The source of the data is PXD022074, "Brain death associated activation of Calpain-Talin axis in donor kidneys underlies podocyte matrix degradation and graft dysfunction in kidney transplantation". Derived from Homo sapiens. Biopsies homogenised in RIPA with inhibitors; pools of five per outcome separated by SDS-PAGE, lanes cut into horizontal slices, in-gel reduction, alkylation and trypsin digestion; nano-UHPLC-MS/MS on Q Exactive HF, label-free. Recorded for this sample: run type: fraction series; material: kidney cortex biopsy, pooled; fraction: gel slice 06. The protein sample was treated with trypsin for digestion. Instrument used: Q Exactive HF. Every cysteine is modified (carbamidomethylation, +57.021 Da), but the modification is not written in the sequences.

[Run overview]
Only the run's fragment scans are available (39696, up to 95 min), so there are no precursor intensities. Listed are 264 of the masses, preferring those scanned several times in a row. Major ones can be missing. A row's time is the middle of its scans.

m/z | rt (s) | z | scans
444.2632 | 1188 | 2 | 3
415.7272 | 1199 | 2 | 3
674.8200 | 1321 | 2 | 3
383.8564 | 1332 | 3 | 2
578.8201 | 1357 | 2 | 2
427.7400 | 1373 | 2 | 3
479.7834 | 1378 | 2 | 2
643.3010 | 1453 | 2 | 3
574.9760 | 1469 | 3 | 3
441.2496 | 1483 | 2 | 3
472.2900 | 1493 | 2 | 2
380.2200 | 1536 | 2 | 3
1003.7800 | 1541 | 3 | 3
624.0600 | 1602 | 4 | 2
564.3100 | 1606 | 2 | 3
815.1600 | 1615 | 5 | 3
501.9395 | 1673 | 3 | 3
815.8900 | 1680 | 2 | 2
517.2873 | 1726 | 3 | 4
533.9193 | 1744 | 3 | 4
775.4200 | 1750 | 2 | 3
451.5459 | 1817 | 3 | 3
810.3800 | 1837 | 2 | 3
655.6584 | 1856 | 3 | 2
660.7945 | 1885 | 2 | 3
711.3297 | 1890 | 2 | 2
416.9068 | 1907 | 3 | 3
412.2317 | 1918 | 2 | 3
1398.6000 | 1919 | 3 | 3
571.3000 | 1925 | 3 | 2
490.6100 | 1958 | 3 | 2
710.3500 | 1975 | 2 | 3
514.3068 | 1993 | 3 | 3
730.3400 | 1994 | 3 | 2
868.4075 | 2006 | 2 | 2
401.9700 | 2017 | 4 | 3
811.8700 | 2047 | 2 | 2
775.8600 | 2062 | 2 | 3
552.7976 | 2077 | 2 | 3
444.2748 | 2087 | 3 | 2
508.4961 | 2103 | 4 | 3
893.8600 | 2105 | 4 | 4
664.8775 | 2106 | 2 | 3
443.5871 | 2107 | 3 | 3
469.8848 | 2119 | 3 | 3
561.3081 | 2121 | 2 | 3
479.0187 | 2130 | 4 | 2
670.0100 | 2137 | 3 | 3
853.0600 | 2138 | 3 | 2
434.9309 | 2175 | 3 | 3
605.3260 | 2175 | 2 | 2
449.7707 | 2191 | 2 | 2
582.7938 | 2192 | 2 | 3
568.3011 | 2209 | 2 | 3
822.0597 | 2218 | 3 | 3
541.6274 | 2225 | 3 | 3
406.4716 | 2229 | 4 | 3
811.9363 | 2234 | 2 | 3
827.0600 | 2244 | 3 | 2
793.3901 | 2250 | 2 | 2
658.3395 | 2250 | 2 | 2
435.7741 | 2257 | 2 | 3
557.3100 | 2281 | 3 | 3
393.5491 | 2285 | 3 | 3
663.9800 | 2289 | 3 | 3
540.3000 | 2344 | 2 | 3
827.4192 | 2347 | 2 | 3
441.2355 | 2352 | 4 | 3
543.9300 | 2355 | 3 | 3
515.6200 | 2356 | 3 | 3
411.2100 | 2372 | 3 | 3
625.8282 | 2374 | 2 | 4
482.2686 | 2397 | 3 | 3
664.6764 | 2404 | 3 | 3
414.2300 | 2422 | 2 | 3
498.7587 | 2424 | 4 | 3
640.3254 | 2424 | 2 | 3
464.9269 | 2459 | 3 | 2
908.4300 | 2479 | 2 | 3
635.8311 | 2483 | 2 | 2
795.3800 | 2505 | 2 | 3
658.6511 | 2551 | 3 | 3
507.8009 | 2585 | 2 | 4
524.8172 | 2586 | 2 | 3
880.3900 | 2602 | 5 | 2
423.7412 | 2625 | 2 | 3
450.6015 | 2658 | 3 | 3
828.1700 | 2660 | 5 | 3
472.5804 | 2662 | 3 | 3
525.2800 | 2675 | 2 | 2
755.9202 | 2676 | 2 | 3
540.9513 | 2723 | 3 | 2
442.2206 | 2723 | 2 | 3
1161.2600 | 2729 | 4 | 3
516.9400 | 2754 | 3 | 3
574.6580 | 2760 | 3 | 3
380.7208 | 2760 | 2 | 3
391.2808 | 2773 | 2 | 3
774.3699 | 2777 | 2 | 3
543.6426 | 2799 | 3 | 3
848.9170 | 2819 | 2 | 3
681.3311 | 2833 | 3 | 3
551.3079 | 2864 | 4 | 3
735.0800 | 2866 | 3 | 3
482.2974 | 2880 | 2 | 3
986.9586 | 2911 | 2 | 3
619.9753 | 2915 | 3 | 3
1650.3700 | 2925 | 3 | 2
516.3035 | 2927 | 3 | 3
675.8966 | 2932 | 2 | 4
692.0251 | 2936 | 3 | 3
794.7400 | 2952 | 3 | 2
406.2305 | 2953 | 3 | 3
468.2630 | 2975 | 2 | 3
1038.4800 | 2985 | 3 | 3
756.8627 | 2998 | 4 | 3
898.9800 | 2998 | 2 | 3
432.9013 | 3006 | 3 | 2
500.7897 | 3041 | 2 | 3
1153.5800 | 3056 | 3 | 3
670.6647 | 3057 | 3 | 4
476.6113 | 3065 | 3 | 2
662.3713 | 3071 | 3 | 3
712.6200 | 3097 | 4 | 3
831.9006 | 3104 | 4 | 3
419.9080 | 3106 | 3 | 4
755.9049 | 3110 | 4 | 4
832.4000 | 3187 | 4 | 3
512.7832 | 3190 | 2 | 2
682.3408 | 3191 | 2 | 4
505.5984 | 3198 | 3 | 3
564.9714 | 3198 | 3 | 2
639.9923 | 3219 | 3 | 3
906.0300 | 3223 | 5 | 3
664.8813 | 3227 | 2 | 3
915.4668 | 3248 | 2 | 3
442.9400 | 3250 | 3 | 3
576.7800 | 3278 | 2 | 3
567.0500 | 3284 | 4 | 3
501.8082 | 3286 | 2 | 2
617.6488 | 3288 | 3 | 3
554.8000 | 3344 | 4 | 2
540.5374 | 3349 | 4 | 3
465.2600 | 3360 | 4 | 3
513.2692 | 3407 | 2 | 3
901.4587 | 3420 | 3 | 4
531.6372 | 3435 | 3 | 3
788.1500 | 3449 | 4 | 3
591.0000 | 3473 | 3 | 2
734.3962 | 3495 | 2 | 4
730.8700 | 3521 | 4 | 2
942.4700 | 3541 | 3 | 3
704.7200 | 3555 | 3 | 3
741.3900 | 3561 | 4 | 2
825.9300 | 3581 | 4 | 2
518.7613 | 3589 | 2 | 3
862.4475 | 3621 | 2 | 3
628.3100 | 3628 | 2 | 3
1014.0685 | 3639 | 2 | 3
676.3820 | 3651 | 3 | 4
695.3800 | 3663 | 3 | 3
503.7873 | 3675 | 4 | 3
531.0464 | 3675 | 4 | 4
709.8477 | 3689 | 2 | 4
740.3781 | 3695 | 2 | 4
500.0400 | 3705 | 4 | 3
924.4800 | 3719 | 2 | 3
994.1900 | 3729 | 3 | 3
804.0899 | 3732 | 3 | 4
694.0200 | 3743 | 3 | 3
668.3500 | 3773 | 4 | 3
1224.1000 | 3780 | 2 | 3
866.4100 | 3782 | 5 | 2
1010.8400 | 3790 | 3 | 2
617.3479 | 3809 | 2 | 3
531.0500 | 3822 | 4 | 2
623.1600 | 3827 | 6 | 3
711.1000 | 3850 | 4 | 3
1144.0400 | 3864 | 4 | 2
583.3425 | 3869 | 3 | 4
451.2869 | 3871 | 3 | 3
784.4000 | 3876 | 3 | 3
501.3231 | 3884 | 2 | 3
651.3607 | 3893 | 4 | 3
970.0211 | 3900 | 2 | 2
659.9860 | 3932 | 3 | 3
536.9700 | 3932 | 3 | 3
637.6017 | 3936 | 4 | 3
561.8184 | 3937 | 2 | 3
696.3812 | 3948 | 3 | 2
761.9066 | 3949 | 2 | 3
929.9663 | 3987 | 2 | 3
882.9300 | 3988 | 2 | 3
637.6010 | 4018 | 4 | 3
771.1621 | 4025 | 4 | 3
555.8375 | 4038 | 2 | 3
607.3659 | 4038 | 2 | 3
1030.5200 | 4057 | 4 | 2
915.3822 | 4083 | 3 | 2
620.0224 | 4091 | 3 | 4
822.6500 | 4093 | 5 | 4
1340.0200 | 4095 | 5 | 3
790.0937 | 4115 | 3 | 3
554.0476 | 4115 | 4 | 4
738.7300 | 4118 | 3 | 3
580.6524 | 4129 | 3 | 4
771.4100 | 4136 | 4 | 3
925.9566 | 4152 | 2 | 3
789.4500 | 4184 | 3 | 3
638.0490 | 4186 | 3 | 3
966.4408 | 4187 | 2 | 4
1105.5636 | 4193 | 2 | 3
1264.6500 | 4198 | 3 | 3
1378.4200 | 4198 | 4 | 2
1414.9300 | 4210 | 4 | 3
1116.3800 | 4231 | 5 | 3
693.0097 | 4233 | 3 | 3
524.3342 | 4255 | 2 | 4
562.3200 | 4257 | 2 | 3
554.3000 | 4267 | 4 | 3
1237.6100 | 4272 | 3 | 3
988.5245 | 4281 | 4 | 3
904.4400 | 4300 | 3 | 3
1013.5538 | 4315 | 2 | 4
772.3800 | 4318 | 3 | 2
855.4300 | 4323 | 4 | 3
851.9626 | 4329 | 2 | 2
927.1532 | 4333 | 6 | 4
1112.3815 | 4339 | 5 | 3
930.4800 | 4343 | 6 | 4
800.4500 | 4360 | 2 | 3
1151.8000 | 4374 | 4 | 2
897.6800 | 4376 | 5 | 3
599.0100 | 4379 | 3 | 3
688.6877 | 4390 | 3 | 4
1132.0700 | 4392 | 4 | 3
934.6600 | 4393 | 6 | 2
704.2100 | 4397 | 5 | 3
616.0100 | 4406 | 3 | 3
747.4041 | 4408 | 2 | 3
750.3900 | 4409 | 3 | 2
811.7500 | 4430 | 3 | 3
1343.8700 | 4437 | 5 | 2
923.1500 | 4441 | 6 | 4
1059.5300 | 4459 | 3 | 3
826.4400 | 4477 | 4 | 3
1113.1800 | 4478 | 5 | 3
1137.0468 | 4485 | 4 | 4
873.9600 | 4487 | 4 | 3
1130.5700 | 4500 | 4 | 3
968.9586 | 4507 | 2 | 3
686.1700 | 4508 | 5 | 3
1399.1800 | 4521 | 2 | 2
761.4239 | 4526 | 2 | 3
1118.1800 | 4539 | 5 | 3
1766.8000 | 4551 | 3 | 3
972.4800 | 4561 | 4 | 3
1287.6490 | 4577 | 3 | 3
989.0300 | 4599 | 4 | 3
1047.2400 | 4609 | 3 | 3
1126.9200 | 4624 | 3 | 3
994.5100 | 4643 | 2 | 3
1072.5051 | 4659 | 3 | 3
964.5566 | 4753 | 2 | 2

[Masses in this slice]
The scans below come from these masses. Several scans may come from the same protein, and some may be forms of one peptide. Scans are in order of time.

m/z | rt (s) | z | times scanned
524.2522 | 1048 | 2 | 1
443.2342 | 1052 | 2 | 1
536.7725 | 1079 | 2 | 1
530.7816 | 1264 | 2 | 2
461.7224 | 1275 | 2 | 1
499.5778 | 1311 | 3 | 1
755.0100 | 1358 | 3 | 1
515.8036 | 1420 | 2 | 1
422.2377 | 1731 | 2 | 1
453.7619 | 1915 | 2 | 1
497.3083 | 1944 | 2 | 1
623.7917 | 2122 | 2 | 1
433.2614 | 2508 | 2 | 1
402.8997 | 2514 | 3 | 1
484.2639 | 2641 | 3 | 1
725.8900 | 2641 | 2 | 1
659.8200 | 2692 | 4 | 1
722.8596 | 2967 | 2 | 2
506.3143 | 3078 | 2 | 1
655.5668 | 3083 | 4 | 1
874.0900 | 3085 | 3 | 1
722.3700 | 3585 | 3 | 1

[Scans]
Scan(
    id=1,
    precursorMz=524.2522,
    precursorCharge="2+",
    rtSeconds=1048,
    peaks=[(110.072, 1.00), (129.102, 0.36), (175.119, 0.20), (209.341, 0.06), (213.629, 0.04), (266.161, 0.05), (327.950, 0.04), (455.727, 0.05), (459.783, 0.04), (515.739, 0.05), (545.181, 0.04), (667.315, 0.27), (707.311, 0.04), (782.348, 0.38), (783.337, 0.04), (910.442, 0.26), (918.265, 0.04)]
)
Leading candidate: HKDSNYQR
Confidence: almost certain
Alternative assignments: -
Source protein: Superkiller complex protein 3 (SKIC3, Q6PGP7)
Matched peaks: imm H at 110.072; y1 at 175.119; b2 at 266.161; y7²⁺ at 455.727; prec-NH3²⁺ at 515.739; y5 at 667.315; y6 at 782.348; y7 at 910.442

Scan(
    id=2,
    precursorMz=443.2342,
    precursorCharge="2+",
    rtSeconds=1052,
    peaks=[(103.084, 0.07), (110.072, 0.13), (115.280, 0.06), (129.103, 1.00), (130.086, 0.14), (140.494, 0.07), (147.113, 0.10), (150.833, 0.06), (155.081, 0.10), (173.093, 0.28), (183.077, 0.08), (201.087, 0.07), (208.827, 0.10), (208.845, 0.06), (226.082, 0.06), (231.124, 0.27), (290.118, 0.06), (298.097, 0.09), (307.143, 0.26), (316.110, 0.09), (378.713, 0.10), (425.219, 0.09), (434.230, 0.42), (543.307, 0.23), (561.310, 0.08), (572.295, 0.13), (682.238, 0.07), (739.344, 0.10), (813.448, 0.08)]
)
Leading candidate: EALKHCK
Confidence: almost certain
Alternative assignments: -
Source protein: Superkiller complex protein 3 (SKIC3, Q6PGP7)
Matched peaks: imm H at 110.072; y1-H2O at 129.103; y1-NH3 at 130.086; y1 at 147.113; a2 at 173.093; b2-H2O at 183.077; b2 at 201.087; y2-NH3 at 290.118; internal HC at 298.097; y2 at 307.143; y6²⁺ at 378.713; prec-H2O²⁺ at 434.230; b5-H2O at 561.310; y4 at 572.295; b6 at 739.344

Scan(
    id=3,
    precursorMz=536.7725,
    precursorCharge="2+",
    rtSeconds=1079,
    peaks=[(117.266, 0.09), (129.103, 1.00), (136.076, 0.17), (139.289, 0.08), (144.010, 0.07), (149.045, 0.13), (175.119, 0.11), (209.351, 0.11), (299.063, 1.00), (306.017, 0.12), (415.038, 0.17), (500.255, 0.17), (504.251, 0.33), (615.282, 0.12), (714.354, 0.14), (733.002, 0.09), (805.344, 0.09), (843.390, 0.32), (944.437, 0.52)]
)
Leading candidate: KTEVDTSHR
Confidence: almost certain
Alternative assignments: -
Source protein: Tetratricopeptide repeat protein 21B (TTC21B, Q7Z4L5)
Matched peaks: y1 at 175.119; y4 at 500.255; y5 at 615.282; y6 at 714.354; y7 at 843.390; y8 at 944.437

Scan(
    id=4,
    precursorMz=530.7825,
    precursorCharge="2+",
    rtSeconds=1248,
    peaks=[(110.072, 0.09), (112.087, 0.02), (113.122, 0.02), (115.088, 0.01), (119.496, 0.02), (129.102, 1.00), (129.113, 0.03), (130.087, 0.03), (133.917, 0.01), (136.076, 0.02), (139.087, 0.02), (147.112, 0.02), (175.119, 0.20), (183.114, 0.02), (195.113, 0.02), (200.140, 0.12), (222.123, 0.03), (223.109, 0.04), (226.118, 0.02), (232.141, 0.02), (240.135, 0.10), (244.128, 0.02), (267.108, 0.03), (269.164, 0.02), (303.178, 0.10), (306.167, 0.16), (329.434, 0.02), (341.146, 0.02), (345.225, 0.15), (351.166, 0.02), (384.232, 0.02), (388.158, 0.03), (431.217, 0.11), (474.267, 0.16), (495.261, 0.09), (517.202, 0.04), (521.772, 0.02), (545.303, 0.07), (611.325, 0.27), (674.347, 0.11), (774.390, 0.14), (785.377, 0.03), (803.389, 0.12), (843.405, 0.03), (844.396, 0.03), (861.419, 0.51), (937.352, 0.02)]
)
Leading candidate: AKSYHEIGR
Confidence: almost certain
Alternative assignments: -
Source protein: Electrogenic sodium bicarbonate cotransporter 1 (SLC4A4, Q9Y6R1)
Matched peaks: imm H at 110.072; imm R-NH3 at 112.087; imm R at 129.113; imm Y at 136.076; y1 at 175.119; b2-NH3 at 183.114; b2 at 200.140; y2 at 232.141; internal HE at 267.108; b3-H2O at 269.164; y5²⁺ at 306.167; y3 at 345.225; internal SYH at 388.158; y7²⁺ at 431.217; y4 at 474.267; y8²⁺ at 495.261; internal SYHE at 517.202; prec-H2O²⁺ at 521.772; y5 at 611.325; y6 at 774.390; y7-H2O at 843.405; y7-NH3 at 844.396; y7 at 861.419

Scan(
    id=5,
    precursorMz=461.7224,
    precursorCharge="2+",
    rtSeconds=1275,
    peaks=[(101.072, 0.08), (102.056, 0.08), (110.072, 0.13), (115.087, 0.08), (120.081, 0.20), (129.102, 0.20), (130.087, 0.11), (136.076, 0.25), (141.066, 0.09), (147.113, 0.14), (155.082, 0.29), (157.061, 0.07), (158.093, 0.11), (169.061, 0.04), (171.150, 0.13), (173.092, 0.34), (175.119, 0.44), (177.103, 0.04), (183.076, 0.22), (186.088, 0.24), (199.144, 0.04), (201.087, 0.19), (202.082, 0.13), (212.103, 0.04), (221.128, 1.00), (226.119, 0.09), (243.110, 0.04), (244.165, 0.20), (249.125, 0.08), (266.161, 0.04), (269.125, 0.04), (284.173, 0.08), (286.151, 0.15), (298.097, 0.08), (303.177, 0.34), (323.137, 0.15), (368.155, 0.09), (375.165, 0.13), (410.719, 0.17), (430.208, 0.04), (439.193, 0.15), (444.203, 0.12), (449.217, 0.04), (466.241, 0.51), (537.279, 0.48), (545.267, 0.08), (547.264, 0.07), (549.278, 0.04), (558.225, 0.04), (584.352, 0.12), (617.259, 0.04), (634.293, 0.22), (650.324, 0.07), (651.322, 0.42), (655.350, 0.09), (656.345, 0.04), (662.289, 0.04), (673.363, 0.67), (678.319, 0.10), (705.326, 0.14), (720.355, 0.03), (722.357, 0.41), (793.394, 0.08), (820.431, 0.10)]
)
Leading candidate: EAANAYQR
Confidence: almost certain
Alternative assignments: -
Source protein: Superkiller complex protein 3 (SKIC3, Q6PGP7)
Matched peaks: imm Q at 101.072; a1 at 102.056; imm Y at 136.076; y1-NH3 at 158.093; a2 at 173.092; y1 at 175.119; b2-H2O at 183.076; internal AN at 186.088; b2 at 201.087; y2-NH3 at 286.151; y2 at 303.177; b4-H2O at 368.155; b5-H2O at 439.193; y3-NH3 at 449.217; y3 at 466.241; y4 at 537.279; y5-NH3 at 634.293; y5 at 651.322; y6-NH3 at 705.326; y6 at 722.357; y7 at 793.394
Probably mixed in: TFGSREPK, charge 2, m/z 461.24; its peaks: y1 at 147.113; y2 at 244.165; b2 at 249.125; b5 at 549.278; y6 at 673.363; b6 at 678.319; y7 at 820.431

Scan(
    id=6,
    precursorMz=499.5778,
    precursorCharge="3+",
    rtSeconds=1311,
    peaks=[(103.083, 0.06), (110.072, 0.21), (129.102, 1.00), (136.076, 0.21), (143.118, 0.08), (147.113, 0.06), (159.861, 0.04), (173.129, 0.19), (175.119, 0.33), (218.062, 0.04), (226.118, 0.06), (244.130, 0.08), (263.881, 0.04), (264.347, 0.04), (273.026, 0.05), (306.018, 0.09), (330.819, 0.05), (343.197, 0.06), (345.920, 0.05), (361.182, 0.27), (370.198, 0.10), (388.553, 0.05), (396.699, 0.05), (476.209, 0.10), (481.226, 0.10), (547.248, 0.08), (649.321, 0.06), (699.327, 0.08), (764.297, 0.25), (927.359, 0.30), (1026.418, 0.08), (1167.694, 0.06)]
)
Leading candidate: VKDKVYGCADGER
Confidence: almost certain
Alternative assignments: -
Source protein: Protein cordon-bleu (COBL, O75128)
Matched peaks: imm Y at 136.076; y1 at 175.119; internal KD at 244.130; b3 at 343.197; y3 at 361.182; y4 at 476.209; y5 at 547.248; y12²⁺ at 699.327; y7 at 764.297; y8 at 927.359

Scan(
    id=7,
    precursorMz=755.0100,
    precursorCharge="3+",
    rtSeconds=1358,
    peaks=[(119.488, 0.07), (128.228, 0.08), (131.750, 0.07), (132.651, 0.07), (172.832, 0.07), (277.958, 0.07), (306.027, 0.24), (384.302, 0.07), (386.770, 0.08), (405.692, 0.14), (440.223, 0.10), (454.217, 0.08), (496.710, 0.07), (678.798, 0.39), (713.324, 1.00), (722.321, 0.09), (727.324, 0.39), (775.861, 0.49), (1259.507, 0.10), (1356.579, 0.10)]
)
Leading candidate: RAPDGTDPPPPHTSDTQACSR
Confidence: highly likely
Alternative assignments: -
Source protein: Protein cordon-bleu (COBL, O75128)
Matched peaks: b8²⁺ at 405.692; b4 at 440.223; b9²⁺ at 454.217; y12²⁺ at 678.798; b7 at 713.324; y6 at 722.321; y13²⁺ at 727.324; y14²⁺ at 775.861; y12 at 1356.579

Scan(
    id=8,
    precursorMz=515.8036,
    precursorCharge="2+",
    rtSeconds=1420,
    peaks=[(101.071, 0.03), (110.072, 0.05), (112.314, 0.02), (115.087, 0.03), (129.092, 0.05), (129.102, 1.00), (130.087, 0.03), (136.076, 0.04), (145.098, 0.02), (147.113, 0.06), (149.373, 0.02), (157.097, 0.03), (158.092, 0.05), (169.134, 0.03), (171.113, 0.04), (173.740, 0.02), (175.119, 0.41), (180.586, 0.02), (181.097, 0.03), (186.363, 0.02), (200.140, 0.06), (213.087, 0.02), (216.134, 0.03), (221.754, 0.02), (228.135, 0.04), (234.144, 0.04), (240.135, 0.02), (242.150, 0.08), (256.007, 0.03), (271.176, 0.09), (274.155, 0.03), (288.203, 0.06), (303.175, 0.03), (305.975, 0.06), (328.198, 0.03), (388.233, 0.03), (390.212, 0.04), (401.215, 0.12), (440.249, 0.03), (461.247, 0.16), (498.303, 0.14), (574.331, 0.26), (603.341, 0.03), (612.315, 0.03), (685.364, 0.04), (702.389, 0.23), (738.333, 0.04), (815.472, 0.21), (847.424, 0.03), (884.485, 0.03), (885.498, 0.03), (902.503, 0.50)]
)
Leading candidate: KSLQLASQR
Confidence: almost certain
Alternative assignments: -
Source protein: Superkiller complex protein 3 (SKIC3, Q6PGP7)
Matched peaks: imm Q at 101.071; y1-NH3 at 158.092; y1 at 175.119; b2 at 216.134; internal LQ at 242.150; y2 at 303.175; y3 at 390.212; b4-NH3 at 440.249; y4 at 461.247; y5 at 574.331; y6-NH3 at 685.364; y6 at 702.389; y7 at 815.472; y8-H2O at 884.485; y8 at 902.503

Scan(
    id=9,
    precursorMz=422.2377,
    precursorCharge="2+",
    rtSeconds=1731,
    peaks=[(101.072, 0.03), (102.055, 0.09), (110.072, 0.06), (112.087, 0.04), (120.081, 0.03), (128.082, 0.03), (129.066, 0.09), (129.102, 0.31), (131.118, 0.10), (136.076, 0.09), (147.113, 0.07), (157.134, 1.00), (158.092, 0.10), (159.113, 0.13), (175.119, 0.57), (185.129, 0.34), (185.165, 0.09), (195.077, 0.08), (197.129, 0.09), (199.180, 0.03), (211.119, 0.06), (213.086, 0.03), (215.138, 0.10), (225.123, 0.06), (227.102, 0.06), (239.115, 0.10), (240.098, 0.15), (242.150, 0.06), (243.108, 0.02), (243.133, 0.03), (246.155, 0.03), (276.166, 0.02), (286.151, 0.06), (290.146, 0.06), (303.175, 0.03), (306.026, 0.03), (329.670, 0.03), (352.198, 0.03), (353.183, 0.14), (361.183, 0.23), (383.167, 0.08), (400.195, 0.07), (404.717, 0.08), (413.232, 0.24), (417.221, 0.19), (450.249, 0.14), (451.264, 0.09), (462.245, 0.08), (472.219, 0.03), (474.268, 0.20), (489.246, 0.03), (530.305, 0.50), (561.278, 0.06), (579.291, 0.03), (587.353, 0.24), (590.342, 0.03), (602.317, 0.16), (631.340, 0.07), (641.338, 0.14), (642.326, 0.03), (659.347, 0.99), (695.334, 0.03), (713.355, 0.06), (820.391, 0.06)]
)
Leading candidate: ALELNQR
Confidence: almost certain
Alternative assignments: -
Source protein: Superkiller complex protein 3 (SKIC3, Q6PGP7) (or a close relative)
Matched peaks: imm Q at 101.072; imm E at 102.055; imm R-NH3 at 112.087; a2 at 157.134; y1-NH3 at 158.092; y1 at 175.119; b2 at 185.129; internal LE-CO at 215.138; internal LE-H2O at 225.123; internal NQ at 243.108; internal LE at 243.133; y2-NH3 at 286.151; y2 at 303.175; y3-NH3 at 400.195; prec-H2O²⁺ at 413.232; y3 at 417.221; y4 at 530.305; y5-H2O at 641.338; y5-NH3 at 642.326; y5 at 659.347

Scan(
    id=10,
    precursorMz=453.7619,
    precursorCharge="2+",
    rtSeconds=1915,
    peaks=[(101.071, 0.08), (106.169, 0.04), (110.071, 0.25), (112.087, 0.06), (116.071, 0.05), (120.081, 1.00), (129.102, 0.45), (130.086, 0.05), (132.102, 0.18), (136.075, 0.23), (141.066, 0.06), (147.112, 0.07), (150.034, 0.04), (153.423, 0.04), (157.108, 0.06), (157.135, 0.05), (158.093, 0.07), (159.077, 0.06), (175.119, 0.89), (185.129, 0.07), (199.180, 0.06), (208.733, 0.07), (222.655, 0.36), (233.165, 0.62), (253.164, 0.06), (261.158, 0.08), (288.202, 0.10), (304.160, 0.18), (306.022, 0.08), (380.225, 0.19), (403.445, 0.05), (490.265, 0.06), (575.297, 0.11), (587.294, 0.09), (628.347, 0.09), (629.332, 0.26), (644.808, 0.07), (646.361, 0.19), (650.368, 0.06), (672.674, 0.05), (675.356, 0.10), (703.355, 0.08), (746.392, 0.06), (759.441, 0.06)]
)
Leading candidate: FLSAARNK
Confidence: almost certain
Alternative assignments: -
Source protein: Leucine-rich repeat protein 1 (LRR1, Q96L50)
Matched peaks: imm R-NH3 at 112.087; imm F at 120.081; y1-H2O at 129.102; y1-NH3 at 130.086; y1 at 147.112; a2 at 233.165; b2 at 261.158; y7²⁺ at 380.225; b5 at 490.265; b6-H2O at 628.347; b6-NH3 at 629.332; b6 at 646.361; y7 at 759.441

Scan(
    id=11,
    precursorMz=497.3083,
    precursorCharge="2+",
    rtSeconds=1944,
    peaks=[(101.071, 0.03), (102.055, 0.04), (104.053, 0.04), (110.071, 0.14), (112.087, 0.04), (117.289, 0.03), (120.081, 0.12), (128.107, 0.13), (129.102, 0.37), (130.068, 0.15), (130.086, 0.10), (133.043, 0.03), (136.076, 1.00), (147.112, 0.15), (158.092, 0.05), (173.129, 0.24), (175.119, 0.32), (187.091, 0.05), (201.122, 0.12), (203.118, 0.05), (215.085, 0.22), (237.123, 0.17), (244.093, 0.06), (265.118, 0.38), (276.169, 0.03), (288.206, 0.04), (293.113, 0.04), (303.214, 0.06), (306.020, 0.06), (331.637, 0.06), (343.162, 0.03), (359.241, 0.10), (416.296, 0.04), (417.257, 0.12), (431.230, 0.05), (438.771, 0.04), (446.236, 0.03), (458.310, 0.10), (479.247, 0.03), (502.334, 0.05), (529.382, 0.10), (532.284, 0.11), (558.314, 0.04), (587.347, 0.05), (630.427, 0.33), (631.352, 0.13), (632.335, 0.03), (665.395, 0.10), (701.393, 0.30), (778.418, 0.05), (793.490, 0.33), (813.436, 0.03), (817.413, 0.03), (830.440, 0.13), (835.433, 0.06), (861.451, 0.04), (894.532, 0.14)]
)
Leading candidate: VTYTLLRK
Confidence: almost certain
Alternative assignments: -
Source protein: Electrogenic sodium bicarbonate cotransporter 1 (SLC4A4, Q9Y6R1)
Matched peaks: imm R-NH3 at 112.087; y1-H2O at 129.102; y1-NH3 at 130.086; imm Y at 136.076; y1 at 147.112; a2 at 173.129; b2 at 201.122; y2 at 303.214; y3 at 416.296; y7-H2O²⁺ at 438.771; internal TYTL at 479.247; y4 at 529.382; y5 at 630.427; y6 at 793.490; y7 at 894.532

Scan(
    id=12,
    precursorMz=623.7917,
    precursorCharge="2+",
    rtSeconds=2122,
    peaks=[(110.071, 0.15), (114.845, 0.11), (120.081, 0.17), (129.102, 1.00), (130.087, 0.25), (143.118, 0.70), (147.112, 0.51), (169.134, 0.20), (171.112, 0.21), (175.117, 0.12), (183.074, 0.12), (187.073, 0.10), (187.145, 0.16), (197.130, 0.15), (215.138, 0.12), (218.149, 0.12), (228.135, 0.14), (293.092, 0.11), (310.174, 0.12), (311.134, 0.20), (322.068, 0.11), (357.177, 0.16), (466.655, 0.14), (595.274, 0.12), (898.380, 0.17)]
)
Leading candidate: GLGECHLMMAK
Confidence: almost certain
Alternative assignments: -
Source protein: Superkiller complex protein 3 (SKIC3, Q6PGP7)
Matched peaks: imm H at 110.071; y1-H2O at 129.102; y1-NH3 at 130.087; a2 at 143.118; y1 at 147.112; b2 at 171.112; internal GE at 187.073; y2 at 218.149; b3 at 228.135; b4 at 357.177; y10²⁺ at 595.274; b8 at 898.380

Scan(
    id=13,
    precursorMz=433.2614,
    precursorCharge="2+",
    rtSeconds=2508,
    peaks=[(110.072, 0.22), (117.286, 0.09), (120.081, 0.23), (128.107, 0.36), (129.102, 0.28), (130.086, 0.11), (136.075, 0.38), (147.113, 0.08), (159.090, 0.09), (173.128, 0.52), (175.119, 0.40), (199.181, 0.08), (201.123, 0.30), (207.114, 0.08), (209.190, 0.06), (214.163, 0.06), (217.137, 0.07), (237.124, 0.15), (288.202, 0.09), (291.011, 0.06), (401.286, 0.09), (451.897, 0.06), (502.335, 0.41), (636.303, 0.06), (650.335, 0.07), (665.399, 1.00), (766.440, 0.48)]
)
Compared with scan 11, the neutral mass is about 128.09 Da lighter. Recurring here: scan 11's b2. Shifted by that mass: that scan's y2 to 175.119 (y1 here), y3 to 288.202 (y2 here), y4 to 401.286 (y3 here), y5 to 502.335 (y4 here), y6 to 665.399 (y5 here).
Leading candidate: VTYTLLR
Confidence: almost certain
Alternative assignments: -
Source protein: Electrogenic sodium bicarbonate cotransporter 1 (SLC4A4, Q9Y6R1)
Matched peaks: imm Y at 136.075; a2 at 173.128; y1 at 175.119; b2 at 201.123; y2 at 288.202; y3 at 401.286; y4 at 502.335; y5 at 665.399; y6 at 766.440

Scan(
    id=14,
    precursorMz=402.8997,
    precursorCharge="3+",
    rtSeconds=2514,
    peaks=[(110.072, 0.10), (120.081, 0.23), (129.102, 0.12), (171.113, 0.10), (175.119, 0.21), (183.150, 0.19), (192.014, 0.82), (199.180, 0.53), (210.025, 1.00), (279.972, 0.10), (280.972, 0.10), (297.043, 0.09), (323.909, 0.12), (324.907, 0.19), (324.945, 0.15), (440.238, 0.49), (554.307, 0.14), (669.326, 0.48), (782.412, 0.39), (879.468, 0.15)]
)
Leading candidate: IITPLDEHLR
Confidence: almost certain
Alternative assignments: -
Source protein: SH3 domain-containing protein 19 (SH3D19, Q5HYK7)
Matched peaks: imm H at 110.072; y1 at 175.119; a2 at 199.180; y7²⁺ at 440.238; y4 at 554.307; y5 at 669.326; y6 at 782.412; y7 at 879.468

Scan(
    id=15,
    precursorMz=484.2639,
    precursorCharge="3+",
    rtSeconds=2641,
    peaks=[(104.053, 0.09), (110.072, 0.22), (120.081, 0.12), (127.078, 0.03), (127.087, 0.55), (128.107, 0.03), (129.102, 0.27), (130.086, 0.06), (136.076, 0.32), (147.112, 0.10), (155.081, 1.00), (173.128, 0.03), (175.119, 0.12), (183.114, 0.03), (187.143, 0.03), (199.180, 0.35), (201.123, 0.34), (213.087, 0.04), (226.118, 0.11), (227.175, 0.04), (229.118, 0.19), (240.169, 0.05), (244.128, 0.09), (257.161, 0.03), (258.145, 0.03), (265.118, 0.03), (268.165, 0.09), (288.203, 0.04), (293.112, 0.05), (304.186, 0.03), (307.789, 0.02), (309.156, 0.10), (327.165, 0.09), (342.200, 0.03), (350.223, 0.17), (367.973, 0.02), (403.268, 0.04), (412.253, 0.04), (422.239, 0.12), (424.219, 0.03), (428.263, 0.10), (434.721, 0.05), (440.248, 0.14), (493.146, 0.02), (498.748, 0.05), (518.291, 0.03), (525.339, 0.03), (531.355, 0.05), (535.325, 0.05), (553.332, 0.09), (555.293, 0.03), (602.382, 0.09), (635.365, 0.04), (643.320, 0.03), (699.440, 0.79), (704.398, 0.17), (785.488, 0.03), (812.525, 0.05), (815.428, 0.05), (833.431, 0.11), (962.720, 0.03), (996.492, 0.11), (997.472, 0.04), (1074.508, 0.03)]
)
Leading candidate: LLDLYESVDKQK
Confidence: almost certain
Alternative assignments: -
Source protein: Superkiller complex protein 3 (SKIC3, Q6PGP7)
Matched peaks: y1-H2O at 129.102; y1-NH3 at 130.086; imm Y at 136.076; y1 at 147.112; a2 at 199.180; b2 at 227.175; y2-H2O at 257.161; y2-NH3 at 258.145; b3 at 342.200; y3 at 403.268; y8²⁺ at 498.748; y4 at 518.291; y9²⁺ at 555.293; y6 at 704.398; y7-H2O at 815.428; y7 at 833.431; y8 at 996.492

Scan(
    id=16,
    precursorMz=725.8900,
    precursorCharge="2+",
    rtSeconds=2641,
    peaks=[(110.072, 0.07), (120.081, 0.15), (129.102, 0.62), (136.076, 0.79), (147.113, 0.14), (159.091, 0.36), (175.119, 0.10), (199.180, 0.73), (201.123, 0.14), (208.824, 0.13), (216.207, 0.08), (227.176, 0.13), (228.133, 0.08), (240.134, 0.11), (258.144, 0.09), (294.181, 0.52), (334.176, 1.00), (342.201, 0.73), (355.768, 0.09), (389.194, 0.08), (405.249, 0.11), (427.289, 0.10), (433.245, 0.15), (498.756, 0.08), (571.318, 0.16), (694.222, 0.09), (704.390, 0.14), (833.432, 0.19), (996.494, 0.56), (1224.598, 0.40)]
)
Same neutral mass as scan 15, in a different charge state and at about the same time. The peaks in common include that scan's b2, b3, y1, y6, y7, y8 and y8²⁺.
Leading candidate: LLDLYESVDKQK
Confidence: almost certain
Alternative assignments: -
Source protein: Superkiller complex protein 3 (SKIC3, Q6PGP7)
Matched peaks: y1-H2O at 129.102; imm Y at 136.076; y1 at 147.113; a2 at 199.180; b2 at 227.176; y2-NH3 at 258.144; b3 at 342.201; y8²⁺ at 498.756; y6 at 704.390; y7 at 833.432; y8 at 996.494; y10 at 1224.598

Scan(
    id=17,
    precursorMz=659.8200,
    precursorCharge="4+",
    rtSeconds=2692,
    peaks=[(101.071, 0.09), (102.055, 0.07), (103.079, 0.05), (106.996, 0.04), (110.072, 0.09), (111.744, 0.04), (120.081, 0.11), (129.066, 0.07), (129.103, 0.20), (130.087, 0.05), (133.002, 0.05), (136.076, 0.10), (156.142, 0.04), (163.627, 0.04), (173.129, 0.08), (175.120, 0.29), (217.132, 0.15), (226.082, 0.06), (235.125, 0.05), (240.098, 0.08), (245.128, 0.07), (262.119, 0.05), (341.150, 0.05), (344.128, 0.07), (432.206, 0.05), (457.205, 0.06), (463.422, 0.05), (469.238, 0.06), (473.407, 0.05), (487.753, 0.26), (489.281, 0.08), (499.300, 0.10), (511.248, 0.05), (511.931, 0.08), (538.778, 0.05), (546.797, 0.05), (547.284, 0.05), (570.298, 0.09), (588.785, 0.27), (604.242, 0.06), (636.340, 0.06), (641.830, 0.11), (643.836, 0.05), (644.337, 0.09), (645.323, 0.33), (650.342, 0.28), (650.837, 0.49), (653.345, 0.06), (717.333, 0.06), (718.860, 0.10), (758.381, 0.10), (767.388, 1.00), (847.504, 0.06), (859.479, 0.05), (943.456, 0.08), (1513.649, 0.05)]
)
Leading candidate: IPMDIM[+15.9949]EQQPFLSDSKPSDRER with an M+1 precursor
Confidence: more likely than not
Alternative assignments: IPM[+15.9949]DIMEQQPFLSDSKPSDRER with an M+1 precursor, less likely
Source protein: Electrogenic sodium bicarbonate cotransporter 1 (SLC4A4, Q9Y6R1)
Matched peaks for the leading candidate: imm Q at 101.071; imm E at 102.055; imm F at 120.081; y1 at 175.120; internal PF-CO at 217.132; internal PF at 245.128; internal PMD at 344.128; b4 at 457.205; y8²⁺ at 487.753; y13³⁺ at 511.931; b5 at 570.298; y10²⁺ at 588.785; y11²⁺ at 645.323; b6 at 717.333; y12²⁺ at 718.860; y13-H2O²⁺ at 758.381; y13²⁺ at 767.388

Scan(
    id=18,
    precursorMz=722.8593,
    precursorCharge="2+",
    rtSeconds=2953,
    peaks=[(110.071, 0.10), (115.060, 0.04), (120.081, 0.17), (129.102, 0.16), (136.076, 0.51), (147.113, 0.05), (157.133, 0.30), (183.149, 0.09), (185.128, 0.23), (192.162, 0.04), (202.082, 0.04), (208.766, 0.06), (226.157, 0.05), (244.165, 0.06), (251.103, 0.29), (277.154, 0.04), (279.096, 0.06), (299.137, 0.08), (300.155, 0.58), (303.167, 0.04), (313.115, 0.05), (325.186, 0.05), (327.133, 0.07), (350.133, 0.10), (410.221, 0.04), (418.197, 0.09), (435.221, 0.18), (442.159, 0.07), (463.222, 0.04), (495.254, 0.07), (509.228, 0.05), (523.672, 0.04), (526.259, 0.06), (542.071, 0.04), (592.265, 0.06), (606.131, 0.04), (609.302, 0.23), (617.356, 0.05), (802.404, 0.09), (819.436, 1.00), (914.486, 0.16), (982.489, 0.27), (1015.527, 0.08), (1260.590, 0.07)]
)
Leading candidate: LADYYPINSNFK
Confidence: almost certain
Alternative assignments: -
Source protein: Electrogenic sodium bicarbonate cotransporter 1 (SLC4A4, Q9Y6R1)
Matched peaks: imm F at 120.081; y1-H2O at 129.102; imm Y at 136.076; y1 at 147.113; a2 at 157.133; b2 at 185.128; internal NS at 202.082; internal DY-CO at 251.103; y2-NH3 at 277.154; internal DY at 279.096; internal YY-CO at 299.137; b3 at 300.155; internal PIN at 325.186; internal YY at 327.133; internal ADY at 350.133; y7²⁺ at 410.221; a4 at 435.221; internal DYY at 442.159; b4 at 463.222; y4 at 495.254; internal PINSN at 526.259; y5 at 609.302; y7-NH3 at 802.404; y7 at 819.436; y8 at 982.489; y10 at 1260.590

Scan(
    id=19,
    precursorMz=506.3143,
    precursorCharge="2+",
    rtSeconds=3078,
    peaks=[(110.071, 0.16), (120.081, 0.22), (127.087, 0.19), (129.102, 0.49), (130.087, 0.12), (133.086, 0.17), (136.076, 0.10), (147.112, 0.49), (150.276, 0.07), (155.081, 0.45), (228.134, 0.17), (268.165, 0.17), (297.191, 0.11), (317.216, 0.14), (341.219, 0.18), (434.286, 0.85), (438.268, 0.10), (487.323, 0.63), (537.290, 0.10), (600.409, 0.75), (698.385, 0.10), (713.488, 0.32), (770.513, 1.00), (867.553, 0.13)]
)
Leading candidate: SGPGLIGLGIK
Confidence: almost certain
Alternative assignments: -
Source protein: Superkiller complex protein 3 (SKIC3, Q6PGP7)
Matched peaks: internal GP-CO at 127.087; y1-H2O at 129.102; y1-NH3 at 130.087; y1 at 147.112; internal GP at 155.081; internal GLG at 228.134; internal PGL at 268.165; y3 at 317.216; internal GLIG at 341.219; y9²⁺ at 434.286; internal PGLIG at 438.268; y5 at 487.323; y6 at 600.409; y7 at 713.488; y8 at 770.513; y9 at 867.553

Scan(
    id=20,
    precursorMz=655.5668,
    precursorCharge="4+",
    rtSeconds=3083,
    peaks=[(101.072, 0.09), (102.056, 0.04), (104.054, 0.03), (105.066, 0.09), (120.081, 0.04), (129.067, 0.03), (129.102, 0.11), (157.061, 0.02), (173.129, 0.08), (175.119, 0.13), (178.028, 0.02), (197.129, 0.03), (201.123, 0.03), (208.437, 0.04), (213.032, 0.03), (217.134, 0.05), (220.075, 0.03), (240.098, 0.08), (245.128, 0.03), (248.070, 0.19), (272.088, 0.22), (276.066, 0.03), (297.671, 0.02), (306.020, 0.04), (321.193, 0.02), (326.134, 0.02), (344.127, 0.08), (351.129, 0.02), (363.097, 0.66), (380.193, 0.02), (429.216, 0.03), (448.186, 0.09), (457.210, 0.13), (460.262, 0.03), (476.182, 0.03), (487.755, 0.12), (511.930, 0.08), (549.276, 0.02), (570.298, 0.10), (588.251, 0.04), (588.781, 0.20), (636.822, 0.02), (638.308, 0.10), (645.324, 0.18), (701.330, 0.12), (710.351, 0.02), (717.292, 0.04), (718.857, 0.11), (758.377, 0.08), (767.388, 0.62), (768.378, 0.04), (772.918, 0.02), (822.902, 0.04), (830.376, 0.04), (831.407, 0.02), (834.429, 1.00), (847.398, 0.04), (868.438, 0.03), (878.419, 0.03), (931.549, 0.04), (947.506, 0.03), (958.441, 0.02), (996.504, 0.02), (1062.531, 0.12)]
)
Leading candidate: IPMDIMEQQPFLSDSKPSDRER
Confidence: almost certain
Alternative assignments: -
Source protein: Electrogenic sodium bicarbonate cotransporter 1 (SLC4A4, Q9Y6R1)
Matched peaks: imm Q at 101.072; imm E at 102.056; imm M at 104.054; imm F at 120.081; y1 at 175.119; internal PMD at 344.127; y6²⁺ at 380.193; a4 at 429.216; b4 at 457.210; y3 at 460.262; y8²⁺ at 487.755; y13³⁺ at 511.930; b5 at 570.298; internal PMDIM at 588.251; y10²⁺ at 588.781; y11-NH3²⁺ at 636.822; y11²⁺ at 645.324; b6 at 701.330; y12-NH3²⁺ at 710.351; internal PMDIME at 717.292; y12²⁺ at 718.857; y13-H2O²⁺ at 758.377; y13²⁺ at 767.388; y14-NH3²⁺ at 822.902; b7 at 830.376; y14²⁺ at 831.407; b8 at 958.441

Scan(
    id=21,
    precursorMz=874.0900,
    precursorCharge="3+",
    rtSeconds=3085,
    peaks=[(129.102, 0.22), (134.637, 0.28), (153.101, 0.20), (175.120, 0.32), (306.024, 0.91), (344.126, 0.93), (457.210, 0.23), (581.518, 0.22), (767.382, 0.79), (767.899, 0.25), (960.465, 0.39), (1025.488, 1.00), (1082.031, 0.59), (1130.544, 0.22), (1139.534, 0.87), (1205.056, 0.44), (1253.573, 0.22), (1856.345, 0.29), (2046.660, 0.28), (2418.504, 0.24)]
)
Leading candidate: IPMDIMEQQPFLSDSKPSDRER with an M+1 precursor
Confidence: highly likely
Alternative assignments: -
Source protein: Electrogenic sodium bicarbonate cotransporter 1 (SLC4A4, Q9Y6R1)
Matched peaks: y1 at 175.120; internal PMD at 344.126; b4 at 457.210; y13²⁺ at 767.382; y17²⁺ at 1025.488; y18²⁺ at 1082.031; y19-H2O²⁺ at 1130.544; y19²⁺ at 1139.534; y20²⁺ at 1205.056; y21²⁺ at 1253.573

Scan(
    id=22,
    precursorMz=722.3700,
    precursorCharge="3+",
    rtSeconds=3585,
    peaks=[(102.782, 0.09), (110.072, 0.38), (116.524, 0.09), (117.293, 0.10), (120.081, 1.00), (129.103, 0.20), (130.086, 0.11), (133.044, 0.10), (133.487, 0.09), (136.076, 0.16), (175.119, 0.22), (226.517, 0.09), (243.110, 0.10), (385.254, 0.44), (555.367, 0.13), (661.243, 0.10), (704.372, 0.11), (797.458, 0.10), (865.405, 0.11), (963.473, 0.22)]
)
Leading candidate: TIRDAFCVFEQNQGLPLR with an M+1 precursor
Confidence: highly likely
Alternative assignments: -
Source protein: Amine oxidase [copper-containing] 3 (AOC3, Q16853)
Matched peaks: imm F at 120.081; imm C(cam) at 133.044; y1 at 175.119; internal QN at 243.110; y3 at 385.254; y5 at 555.367; b6 at 704.372; y7 at 797.458; b8 at 963.473

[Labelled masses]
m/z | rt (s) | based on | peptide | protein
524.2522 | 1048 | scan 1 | HKDSNYQR | SKIC3
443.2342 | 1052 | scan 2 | EALKHCK | SKIC3
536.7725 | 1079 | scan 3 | KTEVDTSHR | TTC21B
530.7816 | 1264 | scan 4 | AKSYHEIGR | SLC4A4
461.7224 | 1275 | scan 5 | EAANAYQR | SKIC3
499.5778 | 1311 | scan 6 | VKDKVYGCADGER | COBL
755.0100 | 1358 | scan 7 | RAPDGTDPPPPHTSDTQACSR | COBL
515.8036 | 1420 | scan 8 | KSLQLASQR | SKIC3
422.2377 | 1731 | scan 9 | ALELNQR | SKIC3 (or a close relative)
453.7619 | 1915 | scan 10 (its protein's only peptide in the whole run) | FLSAARNK | LRR1 (rests on one peptide)
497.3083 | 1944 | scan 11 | VTYTLLRK | SLC4A4
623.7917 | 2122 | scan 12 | GLGECHLMMAK | SKIC3
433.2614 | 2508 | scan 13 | VTYTLLR | SLC4A4
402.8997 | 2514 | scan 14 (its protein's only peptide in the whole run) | IITPLDEHLR | SH3D19 (rests on one peptide)
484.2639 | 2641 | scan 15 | LLDLYESVDKQK | SKIC3
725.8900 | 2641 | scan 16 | LLDLYESVDKQK | SKIC3
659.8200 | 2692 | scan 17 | IPMDIM[+15.9949]EQQPFLSDSKPSDRER with an M+1 precursor (site uncertain) | SLC4A4
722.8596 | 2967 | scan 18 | LADYYPINSNFK | SLC4A4
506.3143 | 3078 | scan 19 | SGPGLIGLGIK | SKIC3
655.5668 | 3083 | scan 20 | IPMDIMEQQPFLSDSKPSDRER | SLC4A4
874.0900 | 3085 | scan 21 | IPMDIMEQQPFLSDSKPSDRER with an M+1 precursor | SLC4A4
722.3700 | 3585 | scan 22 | TIRDAFCVFEQNQGLPLR with an M+1 precursor | AOC3

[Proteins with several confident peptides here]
- Scans 1, 2, 5, 8, 9, 12, 15, 16 and 19: 8 peptides of Superkiller complex protein 3 (SKIC3, Q6PGP7). These scans cover residues 24-30, 103-114, 271-281, 671-681, 998-1005, 1154-1161, 1425-1433 and 1554-1560 of its 1564 residues. 1 of the peptides could also come from a close relative.
- Scans 4, 11, 13, 17, 18, 20 and 21: 5 peptides of Electrogenic sodium bicarbonate cotransporter 1 (SLC4A4, Q9Y6R1). These scans cover residues 204-211, 334-342, 607-618 and 1047-1068 of its 1079 residues.
- Scans 6 and 7: 2 peptides of Protein cordon-bleu (COBL, O75128). These scans cover residues 647-659 and 1014-1034 of its 1261 residues.